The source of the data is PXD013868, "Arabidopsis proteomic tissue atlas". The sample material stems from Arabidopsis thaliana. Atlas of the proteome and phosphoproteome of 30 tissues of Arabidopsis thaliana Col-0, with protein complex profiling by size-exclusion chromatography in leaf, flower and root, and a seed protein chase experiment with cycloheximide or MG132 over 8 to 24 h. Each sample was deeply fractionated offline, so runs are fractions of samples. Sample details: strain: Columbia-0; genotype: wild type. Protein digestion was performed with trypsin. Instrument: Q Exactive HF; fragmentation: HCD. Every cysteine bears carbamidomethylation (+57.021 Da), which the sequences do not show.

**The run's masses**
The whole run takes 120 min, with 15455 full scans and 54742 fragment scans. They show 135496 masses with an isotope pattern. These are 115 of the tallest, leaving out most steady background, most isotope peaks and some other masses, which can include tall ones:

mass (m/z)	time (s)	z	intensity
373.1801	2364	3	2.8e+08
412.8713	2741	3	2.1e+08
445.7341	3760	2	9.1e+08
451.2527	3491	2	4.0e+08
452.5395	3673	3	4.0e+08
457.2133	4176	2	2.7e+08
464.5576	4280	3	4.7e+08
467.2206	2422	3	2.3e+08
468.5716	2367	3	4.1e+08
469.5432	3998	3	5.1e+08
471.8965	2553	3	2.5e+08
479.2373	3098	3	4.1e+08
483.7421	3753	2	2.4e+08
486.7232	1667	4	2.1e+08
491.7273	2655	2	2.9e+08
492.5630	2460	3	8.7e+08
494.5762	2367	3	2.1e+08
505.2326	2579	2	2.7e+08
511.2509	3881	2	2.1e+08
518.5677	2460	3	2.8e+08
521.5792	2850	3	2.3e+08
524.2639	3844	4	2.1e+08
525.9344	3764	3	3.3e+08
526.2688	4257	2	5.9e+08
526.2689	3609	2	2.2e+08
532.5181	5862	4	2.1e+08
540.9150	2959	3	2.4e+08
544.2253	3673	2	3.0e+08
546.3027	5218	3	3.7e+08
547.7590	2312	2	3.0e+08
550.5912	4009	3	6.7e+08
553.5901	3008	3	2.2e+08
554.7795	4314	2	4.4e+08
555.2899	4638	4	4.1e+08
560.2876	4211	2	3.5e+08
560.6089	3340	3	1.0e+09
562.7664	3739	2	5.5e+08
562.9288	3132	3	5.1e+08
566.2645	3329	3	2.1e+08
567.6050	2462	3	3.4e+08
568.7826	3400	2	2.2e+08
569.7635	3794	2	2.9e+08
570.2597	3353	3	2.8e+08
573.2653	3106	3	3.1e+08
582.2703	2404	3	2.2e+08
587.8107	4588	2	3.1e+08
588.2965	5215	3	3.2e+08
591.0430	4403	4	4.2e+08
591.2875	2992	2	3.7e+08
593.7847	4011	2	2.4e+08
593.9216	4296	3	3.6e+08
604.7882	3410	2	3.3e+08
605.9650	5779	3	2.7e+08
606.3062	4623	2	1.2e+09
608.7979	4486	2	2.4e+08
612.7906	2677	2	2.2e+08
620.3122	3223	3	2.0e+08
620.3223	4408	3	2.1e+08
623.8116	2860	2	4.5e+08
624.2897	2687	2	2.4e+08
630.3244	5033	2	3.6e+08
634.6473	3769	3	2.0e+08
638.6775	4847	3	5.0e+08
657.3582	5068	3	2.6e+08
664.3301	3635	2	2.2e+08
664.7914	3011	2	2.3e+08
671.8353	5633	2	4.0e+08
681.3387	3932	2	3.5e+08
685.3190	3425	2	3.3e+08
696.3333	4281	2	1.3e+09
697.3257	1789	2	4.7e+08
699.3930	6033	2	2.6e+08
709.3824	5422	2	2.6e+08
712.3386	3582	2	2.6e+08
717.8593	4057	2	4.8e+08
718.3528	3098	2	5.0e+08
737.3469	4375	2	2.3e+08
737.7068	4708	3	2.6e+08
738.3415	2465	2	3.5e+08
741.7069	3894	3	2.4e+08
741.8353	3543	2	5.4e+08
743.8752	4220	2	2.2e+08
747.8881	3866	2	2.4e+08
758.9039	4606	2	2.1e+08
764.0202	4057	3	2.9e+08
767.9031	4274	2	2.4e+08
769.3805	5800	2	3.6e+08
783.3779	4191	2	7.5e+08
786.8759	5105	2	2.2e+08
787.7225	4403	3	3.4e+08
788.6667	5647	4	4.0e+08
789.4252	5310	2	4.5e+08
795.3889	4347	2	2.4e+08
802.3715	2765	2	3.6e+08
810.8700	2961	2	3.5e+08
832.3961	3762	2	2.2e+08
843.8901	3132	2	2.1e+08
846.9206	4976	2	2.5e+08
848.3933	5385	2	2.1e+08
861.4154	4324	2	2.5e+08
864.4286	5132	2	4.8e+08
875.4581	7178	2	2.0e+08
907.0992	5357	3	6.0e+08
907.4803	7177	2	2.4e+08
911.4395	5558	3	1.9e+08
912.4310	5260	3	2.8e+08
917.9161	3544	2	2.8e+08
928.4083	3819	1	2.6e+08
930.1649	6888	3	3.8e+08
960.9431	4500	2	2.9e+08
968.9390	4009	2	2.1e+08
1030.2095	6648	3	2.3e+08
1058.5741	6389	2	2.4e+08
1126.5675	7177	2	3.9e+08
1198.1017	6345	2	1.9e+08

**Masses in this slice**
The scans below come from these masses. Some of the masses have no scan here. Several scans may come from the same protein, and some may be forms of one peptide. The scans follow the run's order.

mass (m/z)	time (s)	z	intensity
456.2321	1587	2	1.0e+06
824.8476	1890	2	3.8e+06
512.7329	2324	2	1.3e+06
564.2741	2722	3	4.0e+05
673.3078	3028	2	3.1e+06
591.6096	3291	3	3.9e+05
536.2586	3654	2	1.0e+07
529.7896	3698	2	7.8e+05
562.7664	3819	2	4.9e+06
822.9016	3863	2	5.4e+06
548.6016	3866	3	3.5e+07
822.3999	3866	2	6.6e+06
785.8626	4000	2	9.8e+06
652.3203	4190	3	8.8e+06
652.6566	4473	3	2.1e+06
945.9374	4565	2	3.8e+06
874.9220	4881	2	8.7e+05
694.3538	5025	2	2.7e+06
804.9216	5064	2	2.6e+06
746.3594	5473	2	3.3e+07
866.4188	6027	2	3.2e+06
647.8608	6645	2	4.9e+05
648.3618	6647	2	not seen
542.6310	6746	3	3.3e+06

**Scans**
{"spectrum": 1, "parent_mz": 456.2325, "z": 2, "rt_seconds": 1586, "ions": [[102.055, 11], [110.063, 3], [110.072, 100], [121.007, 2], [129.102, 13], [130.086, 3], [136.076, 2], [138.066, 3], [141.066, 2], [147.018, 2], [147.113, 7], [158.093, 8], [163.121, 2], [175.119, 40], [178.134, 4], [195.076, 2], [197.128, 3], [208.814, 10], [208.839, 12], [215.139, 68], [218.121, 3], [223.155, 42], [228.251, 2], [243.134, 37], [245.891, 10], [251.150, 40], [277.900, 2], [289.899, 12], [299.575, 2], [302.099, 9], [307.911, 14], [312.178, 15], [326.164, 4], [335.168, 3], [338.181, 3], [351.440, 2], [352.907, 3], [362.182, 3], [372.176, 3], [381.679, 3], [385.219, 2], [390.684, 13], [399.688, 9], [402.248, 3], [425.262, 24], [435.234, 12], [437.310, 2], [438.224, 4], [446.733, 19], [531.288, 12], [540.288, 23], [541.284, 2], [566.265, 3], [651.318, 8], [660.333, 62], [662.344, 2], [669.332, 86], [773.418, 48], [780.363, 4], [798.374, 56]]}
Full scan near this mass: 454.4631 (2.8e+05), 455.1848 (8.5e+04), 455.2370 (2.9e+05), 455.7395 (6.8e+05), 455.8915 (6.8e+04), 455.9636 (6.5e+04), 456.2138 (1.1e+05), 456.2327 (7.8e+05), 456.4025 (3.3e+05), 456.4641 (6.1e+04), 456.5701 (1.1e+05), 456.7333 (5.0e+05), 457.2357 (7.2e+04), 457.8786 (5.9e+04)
Peptide call: LEEDLHR
Confidence: 90%
Source protein: TMPIT-like protein (AXX17_At4g11700, A0A178V3Y1)
Peak assignments:
- 102.055: Imm-E
- 110.072: Imm-H
- 158.093: y1-NH3
- 175.119: y1
- 215.139: a2
- 223.155: int LH-CO
- 243.134: b2
- 251.150: int LH
- 312.178: y2
- 326.164: y5-H2O++
- 335.168: y5++
- 372.176: b3
- 390.684: y6-H2O++
- 399.688: y6++
- 425.262: y3
- 540.288: y4
- 651.318: y5-H2O
- 669.332: y5
- 780.363: y6-H2O
- 798.374: y6

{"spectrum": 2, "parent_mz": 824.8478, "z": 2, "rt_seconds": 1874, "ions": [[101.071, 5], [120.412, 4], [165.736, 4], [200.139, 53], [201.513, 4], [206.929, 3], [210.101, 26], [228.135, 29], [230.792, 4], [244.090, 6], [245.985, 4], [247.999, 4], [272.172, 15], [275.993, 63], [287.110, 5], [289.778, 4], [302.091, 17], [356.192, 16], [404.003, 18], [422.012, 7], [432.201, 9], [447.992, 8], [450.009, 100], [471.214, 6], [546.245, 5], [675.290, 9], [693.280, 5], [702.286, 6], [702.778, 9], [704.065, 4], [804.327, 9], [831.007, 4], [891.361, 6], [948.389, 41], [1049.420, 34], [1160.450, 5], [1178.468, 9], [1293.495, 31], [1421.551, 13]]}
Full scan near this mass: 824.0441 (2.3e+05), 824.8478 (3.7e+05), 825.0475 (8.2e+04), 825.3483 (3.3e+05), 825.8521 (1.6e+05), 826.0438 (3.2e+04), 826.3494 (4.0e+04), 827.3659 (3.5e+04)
Peptide call: NLQDETGSEENCPR
Confidence: 99%
Source protein: Scarecrow-like protein 34 (SCL34, P0C884)
Peak assignments:
- 101.071: Imm-Q
- 200.139: a2
- 228.135: b2
- 244.090: int QD
- 272.172: y2
- 356.192: b3
- 432.201: y3
- 471.214: b4
- 546.245: y4
- 675.290: y5
- 702.286: y12-H2O++
- 702.778: y12-NH3++
- 804.327: y6
- 891.361: y7
- 948.389: y8
- 1049.420: y9
- 1160.450: y10-H2O
- 1178.468: y10
- 1293.495: y11
- 1421.551: y12

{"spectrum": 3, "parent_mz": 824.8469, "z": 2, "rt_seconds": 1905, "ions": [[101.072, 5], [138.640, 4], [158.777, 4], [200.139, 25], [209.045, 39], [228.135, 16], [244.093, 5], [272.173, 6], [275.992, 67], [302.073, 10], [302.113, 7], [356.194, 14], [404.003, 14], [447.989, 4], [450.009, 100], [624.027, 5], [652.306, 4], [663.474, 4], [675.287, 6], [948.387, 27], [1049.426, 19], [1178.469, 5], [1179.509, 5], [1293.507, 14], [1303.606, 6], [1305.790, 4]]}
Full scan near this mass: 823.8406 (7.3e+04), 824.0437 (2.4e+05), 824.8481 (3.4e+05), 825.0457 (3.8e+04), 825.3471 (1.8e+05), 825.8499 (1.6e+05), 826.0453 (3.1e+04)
Same precursor as scan 2. Shared peaks include that scan's b2, b3, y2, y5, y8, y9, y10 and y11.
Peptide call: NLQDETGSEENCPR
Confidence: 99%
Source protein: Scarecrow-like protein 34 (SCL34, P0C884)
Peak assignments:
- 101.072: Imm-Q
- 200.139: a2
- 228.135: b2
- 272.173: y2
- 356.194: b3
- 675.287: y5
- 948.387: y8
- 1049.426: y9
- 1178.469: y10
- 1293.507: y11

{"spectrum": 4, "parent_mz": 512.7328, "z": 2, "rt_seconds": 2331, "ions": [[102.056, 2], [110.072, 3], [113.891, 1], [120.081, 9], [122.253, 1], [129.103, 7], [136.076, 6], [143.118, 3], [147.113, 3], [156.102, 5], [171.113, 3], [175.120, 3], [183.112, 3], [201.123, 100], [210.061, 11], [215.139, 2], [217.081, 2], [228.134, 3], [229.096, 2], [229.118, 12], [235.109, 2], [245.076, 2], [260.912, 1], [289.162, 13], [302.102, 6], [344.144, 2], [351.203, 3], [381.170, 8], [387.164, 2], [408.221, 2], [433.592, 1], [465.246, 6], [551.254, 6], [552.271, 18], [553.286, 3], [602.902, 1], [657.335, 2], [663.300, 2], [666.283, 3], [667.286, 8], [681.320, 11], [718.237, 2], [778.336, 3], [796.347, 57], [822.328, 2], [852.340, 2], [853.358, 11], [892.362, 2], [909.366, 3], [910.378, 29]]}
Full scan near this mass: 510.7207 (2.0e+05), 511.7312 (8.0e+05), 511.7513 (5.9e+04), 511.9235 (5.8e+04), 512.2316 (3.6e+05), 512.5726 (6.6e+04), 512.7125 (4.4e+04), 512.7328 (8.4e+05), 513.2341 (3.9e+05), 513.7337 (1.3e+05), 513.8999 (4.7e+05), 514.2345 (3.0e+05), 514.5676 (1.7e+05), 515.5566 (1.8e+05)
Peptide call: DIDESGGGFK
Confidence: 99%
Source protein: Ribosomal protein L1p/L10e family (C24_LOCUS10609, A0A5S9X6F2)
Peak assignments:
- 102.056: Imm-E
- 120.081: Imm-F
- 129.103: y1-H2O
- 147.113: y1
- 201.123: a2
- 217.081: int ES
- 229.118: b2
- 245.076: int DE
- 344.144: b3
- 351.203: y3
- 408.221: y4
- 465.246: y5
- 552.271: y6
- 681.320: y7
- 778.336: y8-H2O
- 796.347: y8

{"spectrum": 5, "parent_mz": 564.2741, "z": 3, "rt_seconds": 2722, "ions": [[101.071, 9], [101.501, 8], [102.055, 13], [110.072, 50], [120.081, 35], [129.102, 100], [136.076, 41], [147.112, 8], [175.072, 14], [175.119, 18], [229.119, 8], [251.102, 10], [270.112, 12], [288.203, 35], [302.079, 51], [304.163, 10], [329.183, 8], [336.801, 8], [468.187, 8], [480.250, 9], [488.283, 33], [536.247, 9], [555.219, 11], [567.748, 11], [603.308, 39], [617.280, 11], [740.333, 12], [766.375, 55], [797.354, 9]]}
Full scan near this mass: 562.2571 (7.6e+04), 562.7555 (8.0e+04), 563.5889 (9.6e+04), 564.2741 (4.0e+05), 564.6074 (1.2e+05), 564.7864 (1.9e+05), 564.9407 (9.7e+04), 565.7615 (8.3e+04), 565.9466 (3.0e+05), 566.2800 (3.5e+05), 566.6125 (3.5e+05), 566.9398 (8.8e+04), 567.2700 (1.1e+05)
Peptide call: DSQHSELKYDAELR
Confidence: 99%
Source protein: OCEL domain-containing protein (Q9LU30)
Peak assignments:
- 101.071: Imm-Q
- 102.055: Imm-E
- 110.072: Imm-H
- 136.076: Imm-Y
- 175.072: a2
- 175.119: y1
- 288.203: y2
- 468.187: b4
- 488.283: y4
- 536.247: b9-NH3++
- 555.219: b5
- 603.308: y5
- 766.375: y6
- 797.354: b7

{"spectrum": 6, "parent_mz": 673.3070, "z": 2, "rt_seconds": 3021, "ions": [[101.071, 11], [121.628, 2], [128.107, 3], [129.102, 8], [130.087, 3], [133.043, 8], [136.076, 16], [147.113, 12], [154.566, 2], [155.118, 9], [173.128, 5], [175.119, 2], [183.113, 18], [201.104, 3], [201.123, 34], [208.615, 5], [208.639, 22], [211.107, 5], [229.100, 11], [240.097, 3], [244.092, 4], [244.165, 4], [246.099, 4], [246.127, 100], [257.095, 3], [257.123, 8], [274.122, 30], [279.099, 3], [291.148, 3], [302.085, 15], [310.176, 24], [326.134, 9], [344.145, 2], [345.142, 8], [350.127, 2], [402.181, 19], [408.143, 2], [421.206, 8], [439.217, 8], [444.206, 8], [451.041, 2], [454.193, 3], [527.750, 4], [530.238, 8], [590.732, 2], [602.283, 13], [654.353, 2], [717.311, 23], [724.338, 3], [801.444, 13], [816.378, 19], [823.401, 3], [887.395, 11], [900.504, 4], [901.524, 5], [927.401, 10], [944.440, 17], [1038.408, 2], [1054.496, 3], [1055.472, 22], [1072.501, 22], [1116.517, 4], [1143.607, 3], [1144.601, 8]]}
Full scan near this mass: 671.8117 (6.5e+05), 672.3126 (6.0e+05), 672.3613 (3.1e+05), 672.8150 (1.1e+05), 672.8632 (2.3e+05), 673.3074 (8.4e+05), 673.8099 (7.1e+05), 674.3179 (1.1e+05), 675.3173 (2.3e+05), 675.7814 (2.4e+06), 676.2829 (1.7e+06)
Peptide call: CLQQVDYEYK
Confidence: 99%
Source protein: Histidine-containing phosphotransfer protein 5 (AHP5, Q8L9T7)
Peak assignments:
- 101.071: Imm-Q
- 129.102: y1-H2O
- 130.087: y1-NH3
- 133.043: a1
- 136.076: Imm-Y
- 147.113: y1
- 246.127: a2
- 257.123: int QQ
- 274.122: b2
- 279.099: int DY
- 310.176: y2
- 402.181: b3
- 408.143: int DYE
- 421.206: y3-H2O
- 439.217: y3
- 527.750: y8-H2O++
- 530.238: b4
- 602.283: y4
- 717.311: y5
- 816.378: y6
- 927.401: y7-NH3
- 944.440: y7
- 1054.496: y8-H2O
- 1055.472: y8-NH3
- 1072.501: y8

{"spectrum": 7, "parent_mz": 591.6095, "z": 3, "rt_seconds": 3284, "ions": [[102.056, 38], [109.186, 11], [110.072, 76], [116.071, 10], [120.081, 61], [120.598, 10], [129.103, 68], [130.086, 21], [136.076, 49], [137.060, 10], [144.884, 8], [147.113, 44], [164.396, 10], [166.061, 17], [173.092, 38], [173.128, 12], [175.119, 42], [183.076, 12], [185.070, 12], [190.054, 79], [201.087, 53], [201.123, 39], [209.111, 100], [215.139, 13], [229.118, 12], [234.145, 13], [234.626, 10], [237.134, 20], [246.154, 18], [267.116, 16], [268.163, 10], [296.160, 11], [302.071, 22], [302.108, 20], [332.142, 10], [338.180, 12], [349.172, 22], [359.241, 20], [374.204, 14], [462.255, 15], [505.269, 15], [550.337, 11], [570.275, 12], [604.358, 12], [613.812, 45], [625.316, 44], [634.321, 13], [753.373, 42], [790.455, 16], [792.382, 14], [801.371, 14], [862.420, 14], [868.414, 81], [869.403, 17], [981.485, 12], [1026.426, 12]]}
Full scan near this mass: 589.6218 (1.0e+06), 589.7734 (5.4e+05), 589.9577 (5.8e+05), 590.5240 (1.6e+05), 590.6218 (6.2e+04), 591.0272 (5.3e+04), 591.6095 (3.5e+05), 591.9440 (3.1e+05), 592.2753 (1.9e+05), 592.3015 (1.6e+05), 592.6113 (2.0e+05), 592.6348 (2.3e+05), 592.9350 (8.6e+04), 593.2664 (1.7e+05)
Peptide call: [+42.0106]-M[+15.9949]EDIHNLDIEKSDR
Confidence: 99%
Source protein: At1g75700 (At1g75510, Q9LQZ4)
Peak assignments:
- 102.056: Imm-E
- 110.072: Imm-H
- 175.119: y1
- 190.054: b1
- 374.204: y6++
- 505.269: y4
- 570.275: precursor-CH4SO+++
- 613.812: y10++
- 634.321: y5
- 792.382: y13++
- 862.420: y7
- 1026.426: b8

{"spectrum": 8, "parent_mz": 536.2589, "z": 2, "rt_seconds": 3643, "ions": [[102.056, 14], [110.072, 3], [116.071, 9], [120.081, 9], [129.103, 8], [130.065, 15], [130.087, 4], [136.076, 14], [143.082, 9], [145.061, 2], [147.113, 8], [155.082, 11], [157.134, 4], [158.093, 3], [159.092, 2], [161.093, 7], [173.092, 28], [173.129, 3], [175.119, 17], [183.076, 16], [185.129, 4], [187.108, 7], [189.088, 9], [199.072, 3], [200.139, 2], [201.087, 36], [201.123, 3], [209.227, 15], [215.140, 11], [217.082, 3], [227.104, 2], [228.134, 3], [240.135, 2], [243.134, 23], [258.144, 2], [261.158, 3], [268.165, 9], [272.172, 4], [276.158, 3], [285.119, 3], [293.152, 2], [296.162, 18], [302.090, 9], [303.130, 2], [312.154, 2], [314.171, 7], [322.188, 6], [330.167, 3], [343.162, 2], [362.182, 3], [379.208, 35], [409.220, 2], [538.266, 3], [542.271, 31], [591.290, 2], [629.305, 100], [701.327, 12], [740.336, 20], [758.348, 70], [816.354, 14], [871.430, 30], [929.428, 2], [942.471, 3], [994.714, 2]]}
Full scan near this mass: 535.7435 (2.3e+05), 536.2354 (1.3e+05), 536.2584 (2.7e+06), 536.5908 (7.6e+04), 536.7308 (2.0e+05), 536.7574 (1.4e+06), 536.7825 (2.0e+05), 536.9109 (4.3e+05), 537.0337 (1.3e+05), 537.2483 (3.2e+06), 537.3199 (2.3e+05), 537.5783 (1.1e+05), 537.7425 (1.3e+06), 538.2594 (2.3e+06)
Peptide call: EALESYGFR
Confidence: 99%
Source protein: hypothetical protein (AT9943_LOCUS7894, A0A7G2EBP9)
Peak assignments:
- 102.056: a1
- 120.081: Imm-F
- 136.076: Imm-Y
- 157.134: int AL-CO
- 158.093: y1-NH3
- 173.092: a2
- 175.119: y1
- 183.076: b2-H2O
- 185.129: int AL
- 189.088: int ES-CO
- 199.072: int ES-H2O
- 201.087: b2
- 215.140: int LE-CO
- 217.082: int ES
- 243.134: int LE
- 296.162: b3-H2O
- 312.154: int LES-H2O
- 314.171: b3
- 322.188: y2
- 330.167: int LES
- 362.182: y3-NH3
- 379.208: y3
- 542.271: y4
- 629.305: y5
- 740.336: y6-H2O
- 758.348: y6
- 871.430: y7
- 942.471: y8
Probable co-eluting peptide: GSLDYESFR [z=2] - b2 145.061, b3 258.144, y3 409.220, y4 538.266, y5 701.327, y6 816.354

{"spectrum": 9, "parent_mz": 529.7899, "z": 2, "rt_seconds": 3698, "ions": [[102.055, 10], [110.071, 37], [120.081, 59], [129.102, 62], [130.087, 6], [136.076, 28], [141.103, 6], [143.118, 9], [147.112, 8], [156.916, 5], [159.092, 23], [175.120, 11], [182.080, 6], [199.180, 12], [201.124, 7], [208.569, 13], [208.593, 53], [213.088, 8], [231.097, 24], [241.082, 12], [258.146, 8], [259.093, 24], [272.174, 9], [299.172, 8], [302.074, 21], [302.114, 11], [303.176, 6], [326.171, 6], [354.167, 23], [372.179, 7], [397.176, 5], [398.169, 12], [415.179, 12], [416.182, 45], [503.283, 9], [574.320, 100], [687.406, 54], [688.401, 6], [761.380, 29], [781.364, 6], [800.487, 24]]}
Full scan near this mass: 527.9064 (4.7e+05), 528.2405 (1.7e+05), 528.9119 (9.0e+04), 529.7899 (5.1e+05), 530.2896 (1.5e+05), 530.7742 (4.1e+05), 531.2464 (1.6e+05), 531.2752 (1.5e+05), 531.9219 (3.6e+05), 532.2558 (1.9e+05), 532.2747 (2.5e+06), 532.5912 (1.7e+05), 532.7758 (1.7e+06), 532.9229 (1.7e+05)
Peptide call: EEIIANLEK
Confidence: 99%
Source protein: Thioredoxin H3 (TRX3, Q42403)
Peak assignments:
- 102.055: a1
- 129.102: y1-H2O
- 130.087: y1-NH3
- 147.112: y1
- 231.097: a2
- 241.082: b2-H2O
- 258.146: y2-H2O
- 259.093: b2
- 299.172: int IAN
- 354.167: b3-H2O
- 372.179: b3
- 503.283: y4
- 574.320: y5
- 687.406: y6
- 800.487: y7

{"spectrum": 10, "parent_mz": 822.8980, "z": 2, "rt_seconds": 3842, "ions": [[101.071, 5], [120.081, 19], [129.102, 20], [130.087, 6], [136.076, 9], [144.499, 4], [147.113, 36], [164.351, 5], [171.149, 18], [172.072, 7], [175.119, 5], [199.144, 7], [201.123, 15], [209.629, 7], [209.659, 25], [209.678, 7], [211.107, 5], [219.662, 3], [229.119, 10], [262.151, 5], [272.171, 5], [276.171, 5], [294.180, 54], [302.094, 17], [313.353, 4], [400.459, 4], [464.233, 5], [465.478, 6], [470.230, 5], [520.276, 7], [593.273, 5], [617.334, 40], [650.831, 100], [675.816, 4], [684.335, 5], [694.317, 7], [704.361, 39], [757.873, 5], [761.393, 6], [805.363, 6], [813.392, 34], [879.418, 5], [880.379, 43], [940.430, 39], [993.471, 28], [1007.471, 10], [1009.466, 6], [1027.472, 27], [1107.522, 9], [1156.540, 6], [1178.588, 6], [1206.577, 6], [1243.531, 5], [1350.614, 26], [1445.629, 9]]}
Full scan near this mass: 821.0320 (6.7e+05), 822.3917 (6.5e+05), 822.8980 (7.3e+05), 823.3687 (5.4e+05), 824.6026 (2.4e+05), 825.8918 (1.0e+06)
Peptide call: EVDPLRDDSPPEFK selected as M+1
Confidence: 99%
Source protein: At1g75700 (At1g75510, Q9LQZ4)
Peak assignments:
- 120.081: Imm-F
- 129.102: y1-H2O
- 130.087: y1-NH3
- 147.113: y1
- 201.123: a2
- 211.107: b2-H2O
- 229.119: b2
- 276.171: y2-H2O
- 294.180: y2
- 520.276: y4
- 617.334: y5
- 650.831: y11++
- 675.816: b12++
- 684.335: int PLRDDS
- 704.361: y6
- 757.873: y13++
- 813.392: precursor-H2O++
- 940.430: b8
- 1009.466: b9-H2O
- 1027.472: b9
- 1350.614: b12

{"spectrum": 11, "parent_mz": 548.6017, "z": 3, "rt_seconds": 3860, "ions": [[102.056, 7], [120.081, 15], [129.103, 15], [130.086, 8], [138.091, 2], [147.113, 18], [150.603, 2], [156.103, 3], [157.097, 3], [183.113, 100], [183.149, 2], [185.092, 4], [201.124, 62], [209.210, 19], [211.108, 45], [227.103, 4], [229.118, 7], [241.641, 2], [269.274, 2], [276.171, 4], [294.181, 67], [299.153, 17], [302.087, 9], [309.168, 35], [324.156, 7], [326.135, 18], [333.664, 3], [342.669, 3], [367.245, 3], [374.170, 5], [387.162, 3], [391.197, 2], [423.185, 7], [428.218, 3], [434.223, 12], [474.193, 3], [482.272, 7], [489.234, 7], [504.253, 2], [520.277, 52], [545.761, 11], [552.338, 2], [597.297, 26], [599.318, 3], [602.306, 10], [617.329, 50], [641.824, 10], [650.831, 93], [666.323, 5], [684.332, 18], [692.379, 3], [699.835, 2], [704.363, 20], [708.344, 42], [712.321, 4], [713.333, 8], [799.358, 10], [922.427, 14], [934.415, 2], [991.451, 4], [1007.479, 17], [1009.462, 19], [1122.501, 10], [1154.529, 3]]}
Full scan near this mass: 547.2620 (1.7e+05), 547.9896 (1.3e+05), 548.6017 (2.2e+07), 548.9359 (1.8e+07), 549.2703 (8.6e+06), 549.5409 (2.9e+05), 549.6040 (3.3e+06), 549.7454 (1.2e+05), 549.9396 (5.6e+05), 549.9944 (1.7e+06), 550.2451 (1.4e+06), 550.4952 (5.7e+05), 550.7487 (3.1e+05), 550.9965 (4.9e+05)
Peptide call: EVDPLRDDSPPEFK
Confidence: 99%
Source protein: At1g75700 (At1g75510, Q9LQZ4)
Peak assignments:
- 102.056: a1
- 120.081: Imm-F
- 129.103: y1-H2O
- 130.086: y1-NH3
- 147.113: y1
- 157.097: int SP-CO
- 185.092: int SP
- 201.124: a2
- 211.108: b2-H2O
- 227.103: int PE
- 229.118: b2
- 276.171: y2-H2O
- 294.181: y2
- 309.168: y5++
- 324.156: int PPE
- 326.135: b3-H2O
- 367.245: int PLR
- 374.170: int PEF
- 387.162: int RDD
- 423.185: b4-H2O
- 434.223: y11+++
- 474.193: int RDDS
- 482.272: int DPLR
- 520.277: y4
- 545.761: y9++
- 597.297: int PLRDD
- 599.318: y5-H2O
- 602.306: y10++
- 617.329: y5
- 641.824: y11-H2O++
- 650.831: y11++
- 684.332: int PLRDDS
- 692.379: b6-H2O
- 699.835: y12-NH3++
- 704.363: y6
- 708.344: y12++
- 922.427: b8-H2O
- 934.415: y8
- 1009.462: b9-H2O

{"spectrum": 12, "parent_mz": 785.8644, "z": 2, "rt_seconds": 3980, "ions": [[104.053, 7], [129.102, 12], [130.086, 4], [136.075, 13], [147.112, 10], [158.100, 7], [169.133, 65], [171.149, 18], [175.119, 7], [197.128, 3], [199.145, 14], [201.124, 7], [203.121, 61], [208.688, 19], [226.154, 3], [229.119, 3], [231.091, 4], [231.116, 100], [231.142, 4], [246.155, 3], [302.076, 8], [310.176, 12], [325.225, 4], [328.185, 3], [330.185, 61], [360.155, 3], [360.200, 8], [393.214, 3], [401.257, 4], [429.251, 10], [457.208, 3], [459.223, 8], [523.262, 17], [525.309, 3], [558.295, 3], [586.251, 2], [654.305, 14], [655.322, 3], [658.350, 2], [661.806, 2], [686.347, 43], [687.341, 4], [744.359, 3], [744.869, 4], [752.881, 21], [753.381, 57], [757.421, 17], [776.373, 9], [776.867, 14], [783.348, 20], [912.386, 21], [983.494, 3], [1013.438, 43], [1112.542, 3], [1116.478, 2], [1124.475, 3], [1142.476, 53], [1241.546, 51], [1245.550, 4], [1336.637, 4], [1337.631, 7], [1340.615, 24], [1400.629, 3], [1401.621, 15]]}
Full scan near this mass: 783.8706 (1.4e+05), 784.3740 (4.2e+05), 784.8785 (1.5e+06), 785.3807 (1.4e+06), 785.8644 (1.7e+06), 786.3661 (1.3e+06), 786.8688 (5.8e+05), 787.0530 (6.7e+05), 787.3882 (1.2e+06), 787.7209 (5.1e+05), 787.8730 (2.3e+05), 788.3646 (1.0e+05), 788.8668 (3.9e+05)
Peptide call: MVVVETEEMYNAR
Confidence: 99%
Source protein: Large ribosomal subunit protein uL30m (At5g55140, A0A178U792)
Peak assignments:
- 104.053: Imm-M
- 136.075: Imm-Y
- 171.149: int VV-CO
- 175.119: y1
- 199.145: int VV
- 201.124: int VE-CO
- 203.121: a2
- 229.119: int VE
- 231.116: b2
- 246.155: y2
- 310.176: int VVE-H2O
- 328.185: int VVE
- 330.185: b3
- 360.200: y3
- 401.257: a4
- 429.251: b4
- 523.262: y4
- 558.295: b5
- 654.305: y5
- 661.806: y11-H2O++
- 776.867: precursor-H2O++
- 783.348: y6
- 912.386: y7
- 1013.438: y8
- 1124.475: y9-H2O
- 1142.476: y9
- 1241.546: y10
- 1340.615: y11

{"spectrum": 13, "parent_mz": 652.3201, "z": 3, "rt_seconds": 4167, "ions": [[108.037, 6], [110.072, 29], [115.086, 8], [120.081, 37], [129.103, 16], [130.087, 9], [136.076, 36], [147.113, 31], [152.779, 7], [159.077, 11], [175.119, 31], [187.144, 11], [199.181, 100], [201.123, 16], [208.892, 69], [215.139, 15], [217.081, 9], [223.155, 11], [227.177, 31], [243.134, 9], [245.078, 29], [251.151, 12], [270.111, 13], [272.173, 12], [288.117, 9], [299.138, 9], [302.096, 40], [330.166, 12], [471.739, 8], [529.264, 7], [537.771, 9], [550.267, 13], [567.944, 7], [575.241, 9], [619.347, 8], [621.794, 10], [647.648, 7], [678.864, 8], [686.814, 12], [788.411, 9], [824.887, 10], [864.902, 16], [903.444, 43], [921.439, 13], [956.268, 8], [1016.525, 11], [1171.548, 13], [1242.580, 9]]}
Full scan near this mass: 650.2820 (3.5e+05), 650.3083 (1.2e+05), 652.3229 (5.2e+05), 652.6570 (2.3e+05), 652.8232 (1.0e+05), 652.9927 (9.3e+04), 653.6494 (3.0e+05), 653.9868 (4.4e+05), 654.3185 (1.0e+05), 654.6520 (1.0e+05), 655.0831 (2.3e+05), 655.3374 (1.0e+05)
Peptide call: ILDEIEANDYNNFTKR
Confidence: 90%
Source protein: Phytoene synthase 1, chloroplastic (PSY1, P37271)
Peak assignments:
- 120.081: Imm-F
- 136.076: Imm-Y
- 175.119: y1
- 199.181: a2
- 227.177: b2
- 471.739: y7++
- 529.264: y8++
- 621.794: y10++
- 864.902: y14++
- 921.439: y15++
- 1171.548: y9
- 1242.580: y10
Probable co-eluting peptide: DATLDQIEEAAK [z=2] - y1 147.113, b3 288.117, y7 788.411, y8 903.444, y9 1016.525

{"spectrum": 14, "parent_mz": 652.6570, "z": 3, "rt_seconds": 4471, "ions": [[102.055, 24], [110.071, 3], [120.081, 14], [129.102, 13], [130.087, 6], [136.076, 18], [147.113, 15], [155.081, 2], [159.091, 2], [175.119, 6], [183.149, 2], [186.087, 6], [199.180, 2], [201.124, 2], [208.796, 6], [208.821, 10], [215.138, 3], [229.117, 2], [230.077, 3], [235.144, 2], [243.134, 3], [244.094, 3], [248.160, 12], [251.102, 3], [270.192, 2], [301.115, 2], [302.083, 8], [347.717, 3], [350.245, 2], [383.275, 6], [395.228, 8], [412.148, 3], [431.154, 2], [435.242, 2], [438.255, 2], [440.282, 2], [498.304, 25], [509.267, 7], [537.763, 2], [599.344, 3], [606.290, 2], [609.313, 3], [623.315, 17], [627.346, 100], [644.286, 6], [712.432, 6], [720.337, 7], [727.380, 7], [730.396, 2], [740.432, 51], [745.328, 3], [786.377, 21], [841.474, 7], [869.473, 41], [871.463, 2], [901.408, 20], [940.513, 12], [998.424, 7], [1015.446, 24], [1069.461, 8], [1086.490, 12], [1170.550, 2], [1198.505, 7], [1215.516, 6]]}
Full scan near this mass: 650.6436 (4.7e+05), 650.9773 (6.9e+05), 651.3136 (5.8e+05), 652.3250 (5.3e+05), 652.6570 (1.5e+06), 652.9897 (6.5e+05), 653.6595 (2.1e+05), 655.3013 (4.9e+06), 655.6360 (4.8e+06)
Peptide call: RILDEIEANDYNNFTK selected as M+1
Confidence: 99%
Source protein: Phytoene synthase 1, chloroplastic (PSY1, P37271)
Peak assignments:
- 102.055: Imm-E
- 120.081: Imm-F
- 129.102: y1-H2O
- 130.087: y1-NH3
- 136.076: Imm-Y
- 147.113: y1
- 186.087: int AN
- 201.124: int LD-CO
- 215.138: int EI-CO
- 229.117: int LD
- 230.077: int ND
- 243.134: int EI
- 248.160: y2
- 270.192: b2
- 301.115: int AND
- 383.275: b3
- 395.228: y3
- 435.242: b7++
- 498.304: b4
- 509.267: y4
- 606.290: y5-NH3
- 623.315: y5
- 627.346: b5
- 712.432: a6
- 720.337: y12-H2O++
- 740.432: b6
- 786.377: y6
- 841.474: a7
- 869.473: b7
- 901.408: y7
- 940.513: b8
- 998.424: y8-NH3
- 1015.446: y8
- 1069.461: y9-NH3
- 1086.490: y9
- 1198.505: y10-NH3
- 1215.516: y10

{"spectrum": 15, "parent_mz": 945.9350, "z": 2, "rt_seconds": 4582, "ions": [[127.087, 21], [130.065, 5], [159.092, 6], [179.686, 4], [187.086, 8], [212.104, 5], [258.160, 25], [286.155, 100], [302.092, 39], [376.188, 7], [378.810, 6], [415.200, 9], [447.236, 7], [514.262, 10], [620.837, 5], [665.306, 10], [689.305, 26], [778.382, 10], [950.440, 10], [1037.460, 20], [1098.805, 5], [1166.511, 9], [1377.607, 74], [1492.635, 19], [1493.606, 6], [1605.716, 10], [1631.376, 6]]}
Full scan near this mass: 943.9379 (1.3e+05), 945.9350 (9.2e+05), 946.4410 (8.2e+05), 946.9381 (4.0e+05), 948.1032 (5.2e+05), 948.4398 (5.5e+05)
Peptide call: VWLDPNESGDISMANSR
Confidence: 85%
Lower-ranked matches: VWLDPNEGSDISMANSR (confidence 10%)
More than one peptide fits the precursor and some of the fragments.
Source protein: Large ribosomal subunit protein eL19z (RPL19B, Q9LUQ6)
Peak assignments (best match):
- 159.092: Imm-W
- 212.104: int PN
- 258.160: a2
- 286.155: b2
- 376.188: y3
- 415.200: int WLD
- 447.236: y4
- 514.262: b4
- 665.306: y6
- 689.305: y13++
- 778.382: y7
- 950.440: y9
- 1037.460: y10
- 1166.511: y11
- 1377.607: y13
- 1492.635: y14
- 1605.716: y15

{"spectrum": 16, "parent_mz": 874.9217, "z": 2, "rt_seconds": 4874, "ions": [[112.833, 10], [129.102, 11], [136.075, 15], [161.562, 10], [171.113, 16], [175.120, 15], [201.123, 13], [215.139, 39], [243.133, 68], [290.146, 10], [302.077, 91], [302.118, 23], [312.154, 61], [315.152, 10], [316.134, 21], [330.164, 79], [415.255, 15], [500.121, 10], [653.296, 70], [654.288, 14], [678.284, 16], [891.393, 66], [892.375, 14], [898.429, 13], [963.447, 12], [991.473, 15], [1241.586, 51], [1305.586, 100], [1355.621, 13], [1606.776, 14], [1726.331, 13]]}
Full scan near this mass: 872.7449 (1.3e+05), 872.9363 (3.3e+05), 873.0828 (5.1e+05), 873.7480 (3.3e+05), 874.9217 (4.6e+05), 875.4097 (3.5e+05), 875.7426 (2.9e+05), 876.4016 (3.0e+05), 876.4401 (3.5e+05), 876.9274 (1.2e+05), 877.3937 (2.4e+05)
Peptide call: LESLPAM[+15.9949]VGGVWSDDR selected as M+1
Confidence: 90%
Source protein: Importin subunit alpha-2 (IMPA2, F4JL11)
Peak assignments:
- 175.120: y1
- 201.123: int SL
- 215.139: a2
- 243.133: b2
- 290.146: y2
- 312.154: b3-H2O
- 316.134: int PAM[+15.9949]
- 330.164: b3
- 653.296: y12++
- 678.284: y5
- 891.393: y8
- 1241.586: y12-CH4SO
- 1305.586: y12

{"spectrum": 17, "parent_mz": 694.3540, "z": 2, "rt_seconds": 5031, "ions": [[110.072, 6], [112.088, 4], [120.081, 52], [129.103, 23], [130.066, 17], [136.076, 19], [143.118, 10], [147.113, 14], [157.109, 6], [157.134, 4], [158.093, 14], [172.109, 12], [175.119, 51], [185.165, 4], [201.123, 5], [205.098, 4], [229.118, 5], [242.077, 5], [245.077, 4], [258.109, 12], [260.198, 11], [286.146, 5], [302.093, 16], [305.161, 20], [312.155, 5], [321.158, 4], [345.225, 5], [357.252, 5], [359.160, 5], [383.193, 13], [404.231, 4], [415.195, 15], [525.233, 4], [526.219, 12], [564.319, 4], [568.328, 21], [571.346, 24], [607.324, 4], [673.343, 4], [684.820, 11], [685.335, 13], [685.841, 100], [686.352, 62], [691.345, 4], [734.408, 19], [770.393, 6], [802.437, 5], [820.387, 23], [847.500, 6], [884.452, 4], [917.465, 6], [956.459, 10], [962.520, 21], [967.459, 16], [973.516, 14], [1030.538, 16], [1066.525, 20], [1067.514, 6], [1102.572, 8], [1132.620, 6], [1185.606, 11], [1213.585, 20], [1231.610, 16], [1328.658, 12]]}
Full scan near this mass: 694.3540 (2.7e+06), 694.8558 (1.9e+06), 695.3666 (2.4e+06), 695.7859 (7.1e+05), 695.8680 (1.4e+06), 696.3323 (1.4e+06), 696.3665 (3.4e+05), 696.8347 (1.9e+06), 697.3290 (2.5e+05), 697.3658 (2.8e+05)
Peptide call: REEYIEFVFR
Confidence: 99%
Source protein: mRNA-decapping enzyme subunit 2 (DCP2, Q8GW31)
Peak assignments:
- 112.088: Imm-R-NH3
- 120.081: Imm-F
- 136.076: Imm-Y
- 157.109: y1-H2O
- 158.093: y1-NH3
- 175.119: y1
- 286.146: b2
- 305.161: y2-NH3
- 404.231: y3-NH3
- 415.195: b3
- 568.328: y4
- 673.343: b5-H2O
- 685.841: precursor-NH3++
- 691.345: b5
- 820.387: b6
- 967.459: b7
- 973.516: y7
- 1066.525: b8
- 1102.572: y8
- 1185.606: a9
- 1213.585: b9
- 1231.610: y9

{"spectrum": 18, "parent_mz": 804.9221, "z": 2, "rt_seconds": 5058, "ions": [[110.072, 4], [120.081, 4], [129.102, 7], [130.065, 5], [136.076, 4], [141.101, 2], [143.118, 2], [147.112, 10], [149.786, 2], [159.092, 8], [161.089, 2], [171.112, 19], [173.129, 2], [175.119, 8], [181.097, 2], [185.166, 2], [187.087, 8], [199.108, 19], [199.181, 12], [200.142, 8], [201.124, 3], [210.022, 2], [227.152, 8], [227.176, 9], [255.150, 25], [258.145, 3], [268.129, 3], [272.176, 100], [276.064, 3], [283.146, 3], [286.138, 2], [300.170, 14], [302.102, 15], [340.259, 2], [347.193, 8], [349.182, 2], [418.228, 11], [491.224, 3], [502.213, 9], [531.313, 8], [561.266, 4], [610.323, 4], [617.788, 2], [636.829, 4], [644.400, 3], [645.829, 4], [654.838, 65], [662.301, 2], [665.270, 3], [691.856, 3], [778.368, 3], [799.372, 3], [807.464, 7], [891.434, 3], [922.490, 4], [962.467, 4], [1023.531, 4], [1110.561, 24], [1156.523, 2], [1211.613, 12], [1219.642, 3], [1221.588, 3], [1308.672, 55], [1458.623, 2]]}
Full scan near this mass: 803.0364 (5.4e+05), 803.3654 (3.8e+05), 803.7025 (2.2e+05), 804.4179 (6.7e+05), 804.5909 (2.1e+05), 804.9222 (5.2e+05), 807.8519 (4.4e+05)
Peptide call: WIPTSTDYIIAAEK selected as M+1
Confidence: 99%
Source protein: 1-acylglycerol-3-phosphate O-acyltransferase (AT9943_LOCUS16517, A0A7G2F711)
Peak assignments:
- 129.102: y1-H2O
- 136.076: Imm-Y
- 147.112: y1
- 159.092: Imm-W
- 171.112: int PT-CO
- 181.097: int PT-H2O
- 199.108: int PT
- 199.181: int II-CO
- 227.176: int II
- 258.145: y2-H2O
- 268.129: int PTS-H2O
- 272.176: a2
- 286.138: int PTS
- 300.170: b2
- 347.193: y3
- 418.228: y4
- 502.213: int PTSTD
- 531.313: y5
- 644.400: y6
- 645.829: y12-H2O++
- 654.838: y12++
- 807.464: y7
- 922.490: y8
- 1023.531: y9
- 1110.561: y10
- 1211.613: y11
- 1308.672: y12

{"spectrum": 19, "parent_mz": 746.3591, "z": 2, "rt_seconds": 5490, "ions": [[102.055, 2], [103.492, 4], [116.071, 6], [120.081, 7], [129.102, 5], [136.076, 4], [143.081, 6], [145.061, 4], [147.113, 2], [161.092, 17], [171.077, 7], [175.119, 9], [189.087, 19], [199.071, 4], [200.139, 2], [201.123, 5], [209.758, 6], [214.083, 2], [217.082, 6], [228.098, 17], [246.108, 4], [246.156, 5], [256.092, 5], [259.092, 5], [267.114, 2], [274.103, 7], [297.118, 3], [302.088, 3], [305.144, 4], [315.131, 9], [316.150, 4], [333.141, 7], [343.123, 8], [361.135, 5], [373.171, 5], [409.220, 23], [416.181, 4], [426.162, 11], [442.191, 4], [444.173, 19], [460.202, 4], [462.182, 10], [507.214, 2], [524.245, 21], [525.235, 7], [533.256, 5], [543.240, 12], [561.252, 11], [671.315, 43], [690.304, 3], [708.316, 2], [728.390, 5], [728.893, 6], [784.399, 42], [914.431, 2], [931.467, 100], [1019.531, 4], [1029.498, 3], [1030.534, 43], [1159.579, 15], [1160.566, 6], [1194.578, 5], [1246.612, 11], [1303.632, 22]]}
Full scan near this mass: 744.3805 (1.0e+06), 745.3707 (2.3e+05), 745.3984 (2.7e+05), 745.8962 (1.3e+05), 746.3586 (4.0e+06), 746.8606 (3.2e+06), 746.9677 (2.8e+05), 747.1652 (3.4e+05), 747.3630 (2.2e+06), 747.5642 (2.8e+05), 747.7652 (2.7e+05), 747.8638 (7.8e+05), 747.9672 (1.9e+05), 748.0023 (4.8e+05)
Peptide call: TSGSEVFLFDYAR
Confidence: 99%
Source protein: WD-40 repeat-containing protein MSI3 (MSI3, O22469)
Peak assignments:
- 102.055: Imm-E
- 120.081: Imm-F
- 136.076: Imm-Y
- 145.061: int SG
- 161.092: a2
- 171.077: b2-H2O
- 175.119: y1
- 189.087: b2
- 199.071: int SE-H2O
- 217.082: int SE
- 228.098: b3-H2O
- 246.108: b3
- 246.156: y2
- 256.092: int GSE-H2O
- 274.103: int GSE
- 305.144: a4
- 315.131: b4-H2O
- 316.150: int SEV
- 333.141: b4
- 361.135: int SGSE
- 373.171: int GSEV
- 409.220: y3
- 444.173: b5-H2O
- 462.182: b5
- 524.245: y4
- 533.256: a6
- 543.240: b6-H2O
- 561.252: b6
- 671.315: y5
- 690.304: b7-H2O
- 708.316: b7
- 784.399: y6
- 931.467: y7
- 1030.534: y8
- 1159.579: y9
- 1246.612: y10
- 1303.632: y11

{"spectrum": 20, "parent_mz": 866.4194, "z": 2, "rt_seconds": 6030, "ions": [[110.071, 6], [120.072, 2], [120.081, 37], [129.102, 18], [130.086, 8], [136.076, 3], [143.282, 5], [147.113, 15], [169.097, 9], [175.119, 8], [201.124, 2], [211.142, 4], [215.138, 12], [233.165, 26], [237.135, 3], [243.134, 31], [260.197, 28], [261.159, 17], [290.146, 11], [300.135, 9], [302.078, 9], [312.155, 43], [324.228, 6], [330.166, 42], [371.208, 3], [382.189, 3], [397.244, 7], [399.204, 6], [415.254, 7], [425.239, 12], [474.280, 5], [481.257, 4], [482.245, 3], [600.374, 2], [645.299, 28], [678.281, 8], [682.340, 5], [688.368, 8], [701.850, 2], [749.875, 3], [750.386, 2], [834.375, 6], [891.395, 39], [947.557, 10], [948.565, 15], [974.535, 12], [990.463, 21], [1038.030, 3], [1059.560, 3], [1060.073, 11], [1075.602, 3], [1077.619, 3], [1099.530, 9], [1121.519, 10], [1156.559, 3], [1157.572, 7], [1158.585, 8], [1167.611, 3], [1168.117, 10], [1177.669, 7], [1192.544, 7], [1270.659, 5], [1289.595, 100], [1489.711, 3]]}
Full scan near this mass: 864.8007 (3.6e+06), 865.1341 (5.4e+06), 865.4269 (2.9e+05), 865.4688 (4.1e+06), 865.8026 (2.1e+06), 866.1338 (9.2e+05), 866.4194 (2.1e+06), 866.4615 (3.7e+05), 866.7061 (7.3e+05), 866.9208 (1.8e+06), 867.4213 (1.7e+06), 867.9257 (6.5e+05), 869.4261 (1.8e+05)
Peptide call: LESLPAMVGGVWSDDR
Confidence: 99%
Source protein: Importin subunit alpha-2 (IMPA2, F4JL11)
Peak assignments:
- 169.097: int PA
- 175.119: y1
- 201.124: int SL
- 211.142: int LP
- 215.138: a2
- 243.134: b2
- 290.146: y2
- 300.135: int PAM
- 312.155: b3-H2O
- 330.166: b3
- 399.204: int PAMV
- 425.239: b4-H2O
- 645.299: y12++
- 678.281: y5
- 834.375: y7
- 891.395: y8
- 990.463: y9
- 1192.544: y11
- 1289.595: y12
- 1489.711: y14

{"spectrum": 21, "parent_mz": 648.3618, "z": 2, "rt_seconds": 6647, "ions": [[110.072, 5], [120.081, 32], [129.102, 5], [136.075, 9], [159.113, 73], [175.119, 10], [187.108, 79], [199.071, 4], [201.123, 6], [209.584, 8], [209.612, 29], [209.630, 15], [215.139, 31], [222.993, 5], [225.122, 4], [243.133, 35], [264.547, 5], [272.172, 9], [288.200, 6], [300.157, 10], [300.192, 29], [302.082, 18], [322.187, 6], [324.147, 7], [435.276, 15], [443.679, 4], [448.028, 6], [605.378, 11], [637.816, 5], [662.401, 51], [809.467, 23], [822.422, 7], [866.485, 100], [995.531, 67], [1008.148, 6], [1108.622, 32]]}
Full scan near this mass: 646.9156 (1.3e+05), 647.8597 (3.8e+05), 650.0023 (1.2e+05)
Peptide call: SVLEGFGGILFR selected as M+1
Confidence: 99%
Source protein: hypothetical protein (AT9943_LOCUS4640, A0A7G2E431)
Peak assignments:
- 120.081: Imm-F
- 159.113: a2
- 175.119: y1
- 187.108: b2
- 215.139: int LE-CO
- 225.122: int LE-H2O
- 243.133: int LE
- 300.157: int LEG
- 300.192: b3
- 322.187: y2
- 435.276: y3
- 605.378: y5
- 662.401: y6
- 809.467: y7
- 866.485: y8
- 995.531: y9
- 1108.622: y10

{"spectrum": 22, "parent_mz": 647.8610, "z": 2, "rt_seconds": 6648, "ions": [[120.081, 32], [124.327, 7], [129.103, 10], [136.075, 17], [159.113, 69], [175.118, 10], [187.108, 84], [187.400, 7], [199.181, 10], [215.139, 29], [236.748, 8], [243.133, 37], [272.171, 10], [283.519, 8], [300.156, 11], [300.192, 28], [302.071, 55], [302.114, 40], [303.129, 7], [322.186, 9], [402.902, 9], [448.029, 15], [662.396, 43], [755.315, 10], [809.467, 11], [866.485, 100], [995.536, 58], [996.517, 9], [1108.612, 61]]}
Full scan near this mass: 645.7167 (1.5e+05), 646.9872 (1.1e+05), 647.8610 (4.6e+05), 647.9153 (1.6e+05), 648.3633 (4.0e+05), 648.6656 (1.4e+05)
Peptide call: SVLEGFGGILFR
Confidence: 99%
Source protein: hypothetical protein (AT9943_LOCUS4640, A0A7G2E431)
Peak assignments:
- 120.081: Imm-F
- 159.113: a2
- 175.118: y1
- 187.108: b2
- 215.139: int LE-CO
- 243.133: int LE
- 300.156: int LEG
- 300.192: b3
- 322.186: y2
- 662.396: y6
- 809.467: y7
- 866.485: y8
- 995.536: y9
- 1108.612: y10

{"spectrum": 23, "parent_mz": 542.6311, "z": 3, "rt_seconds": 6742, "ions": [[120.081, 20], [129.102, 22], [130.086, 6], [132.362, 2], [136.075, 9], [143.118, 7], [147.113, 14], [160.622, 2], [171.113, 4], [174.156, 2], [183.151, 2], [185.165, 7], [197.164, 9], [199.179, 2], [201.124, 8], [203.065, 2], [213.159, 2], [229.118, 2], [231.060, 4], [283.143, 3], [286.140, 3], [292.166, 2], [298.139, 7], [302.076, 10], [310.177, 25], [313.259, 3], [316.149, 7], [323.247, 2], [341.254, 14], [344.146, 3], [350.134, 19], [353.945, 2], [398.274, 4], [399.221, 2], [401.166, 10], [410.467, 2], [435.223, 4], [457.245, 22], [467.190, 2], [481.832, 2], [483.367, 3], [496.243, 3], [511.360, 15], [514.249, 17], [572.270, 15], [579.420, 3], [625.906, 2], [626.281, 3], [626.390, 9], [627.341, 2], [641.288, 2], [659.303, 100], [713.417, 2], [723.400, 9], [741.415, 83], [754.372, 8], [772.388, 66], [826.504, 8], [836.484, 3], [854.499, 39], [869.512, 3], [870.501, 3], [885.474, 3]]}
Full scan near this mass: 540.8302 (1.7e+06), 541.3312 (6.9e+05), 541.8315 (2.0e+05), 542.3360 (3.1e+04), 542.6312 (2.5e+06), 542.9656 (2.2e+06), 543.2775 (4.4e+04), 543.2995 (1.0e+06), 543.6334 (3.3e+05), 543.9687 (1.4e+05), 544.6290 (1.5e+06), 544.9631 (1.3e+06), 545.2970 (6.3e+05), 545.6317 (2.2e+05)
Peptide call: KVIGLDDLLSDFYK
Confidence: 99%
Source protein: hypothetical protein (AT9943_LOCUS7894, A0A7G2EBP9)
Peak assignments:
- 120.081: Imm-F
- 129.102: y1-H2O
- 130.086: y1-NH3
- 136.075: Imm-Y
- 143.118: int IG-CO
- 147.113: y1
- 171.113: int IG
- 185.165: int VI-CO
- 201.124: int LS
- 203.065: int SD
- 213.159: int VI
- 229.118: int LD
- 231.060: int DD
- 286.140: int GLD
- 292.166: y2-H2O
- 298.139: int LSD-H2O
- 310.177: y2
- 313.259: a3
- 316.149: int LSD
- 323.247: b3-H2O
- 341.254: b3
- 344.146: int LDD
- 350.134: int SDF
- 398.274: b4
- 399.221: int IGLD
- 401.166: int GLDD
- 457.245: y3
- 483.367: a5
- 511.360: b5
- 572.270: y4
- 626.390: b6
- 641.288: y5-H2O
- 659.303: y5
- 713.417: a7
- 723.400: b7-H2O
- 741.415: b7
- 754.372: y6-H2O
- 772.388: y6
- 826.504: a8
- 836.484: b8-H2O
- 854.499: b8
- 885.474: y7

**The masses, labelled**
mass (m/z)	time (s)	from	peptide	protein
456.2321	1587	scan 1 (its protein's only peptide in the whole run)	LEEDLHR	TMPIT-like protein (A0A178V3Y1) (rests on one peptide)
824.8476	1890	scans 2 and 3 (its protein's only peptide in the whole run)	NLQDETGSEENCPR	SCL34 (rests on one peptide)
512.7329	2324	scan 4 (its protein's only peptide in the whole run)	DIDESGGGFK	Ribosomal protein L1p/L10e family (A0A5S9X6F2) (rests on one peptide)
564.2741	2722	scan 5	DSQHSELKYDAELR	OCEL domain-containing protein (Q9LU30)
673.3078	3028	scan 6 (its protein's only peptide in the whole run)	CLQQVDYEYK	AHP5 (rests on one peptide)
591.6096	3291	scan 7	[+42.0106]-M[+15.9949]EDIHNLDIEKSDR	At1g75700 (Q9LQZ4)
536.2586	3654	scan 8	EALESYGFR	hypothetical protein (A0A7G2EBP9)
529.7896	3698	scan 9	EEIIANLEK	TRX3
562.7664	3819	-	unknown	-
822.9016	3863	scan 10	EVDPLRDDSPPEFK selected as M+1	At1g75700 (Q9LQZ4)
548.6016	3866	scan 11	EVDPLRDDSPPEFK	At1g75700 (Q9LQZ4)
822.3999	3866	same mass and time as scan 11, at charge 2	EVDPLRDDSPPEFK	At1g75700 (Q9LQZ4)
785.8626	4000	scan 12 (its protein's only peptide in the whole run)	MVVVETEEMYNAR	Large ribosomal subunit protein uL30m (A0A178U792) (rests on one peptide)
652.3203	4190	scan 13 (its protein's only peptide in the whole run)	ILDEIEANDYNNFTKR	PSY1 (rests on one peptide)
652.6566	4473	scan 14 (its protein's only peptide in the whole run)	RILDEIEANDYNNFTK selected as M+1	PSY1 (rests on one peptide)
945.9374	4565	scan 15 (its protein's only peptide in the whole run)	VWLDPNESGDISMANSR	RPL19B (rests on one peptide)
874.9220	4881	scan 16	LESLPAM[+15.9949]VGGVWSDDR selected as M+1	IMPA2
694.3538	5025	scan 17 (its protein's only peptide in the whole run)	REEYIEFVFR	DCP2 (rests on one peptide)
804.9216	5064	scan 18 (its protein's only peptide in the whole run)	WIPTSTDYIIAAEK selected as M+1	1-acylglycerol-3-phosphate O-acyltransferase (A0A7G2F711) (rests on one peptide)
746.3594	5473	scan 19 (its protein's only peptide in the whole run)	TSGSEVFLFDYAR	MSI3 (rests on one peptide)
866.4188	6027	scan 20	LESLPAMVGGVWSDDR	IMPA2
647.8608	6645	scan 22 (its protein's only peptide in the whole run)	SVLEGFGGILFR	hypothetical protein (A0A7G2E431) (rests on one peptide)
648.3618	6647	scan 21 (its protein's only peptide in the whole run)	SVLEGFGGILFR selected as M+1	hypothetical protein (A0A7G2E431) (rests on one peptide)
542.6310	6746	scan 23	KVIGLDDLLSDFYK	hypothetical protein (A0A7G2EBP9)

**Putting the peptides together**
- Scans 7, 10 and 11: 2 peptides of At1g75700 (At1g75510, Q9LQZ4). These scans cover residues 1-14 and 55-68 of its 261 residues.
- Scans 8 and 23: 2 peptides of hypothetical protein (AT9943_LOCUS7894, A0A7G2EBP9). These scans cover residues 27-40 and 246-254 of its 486 residues.
- Scans 13 and 14: 2 peptides of Phytoene synthase 1, chloroplastic (PSY1, P37271). These scans cover residues 376-392 of its 422 residues.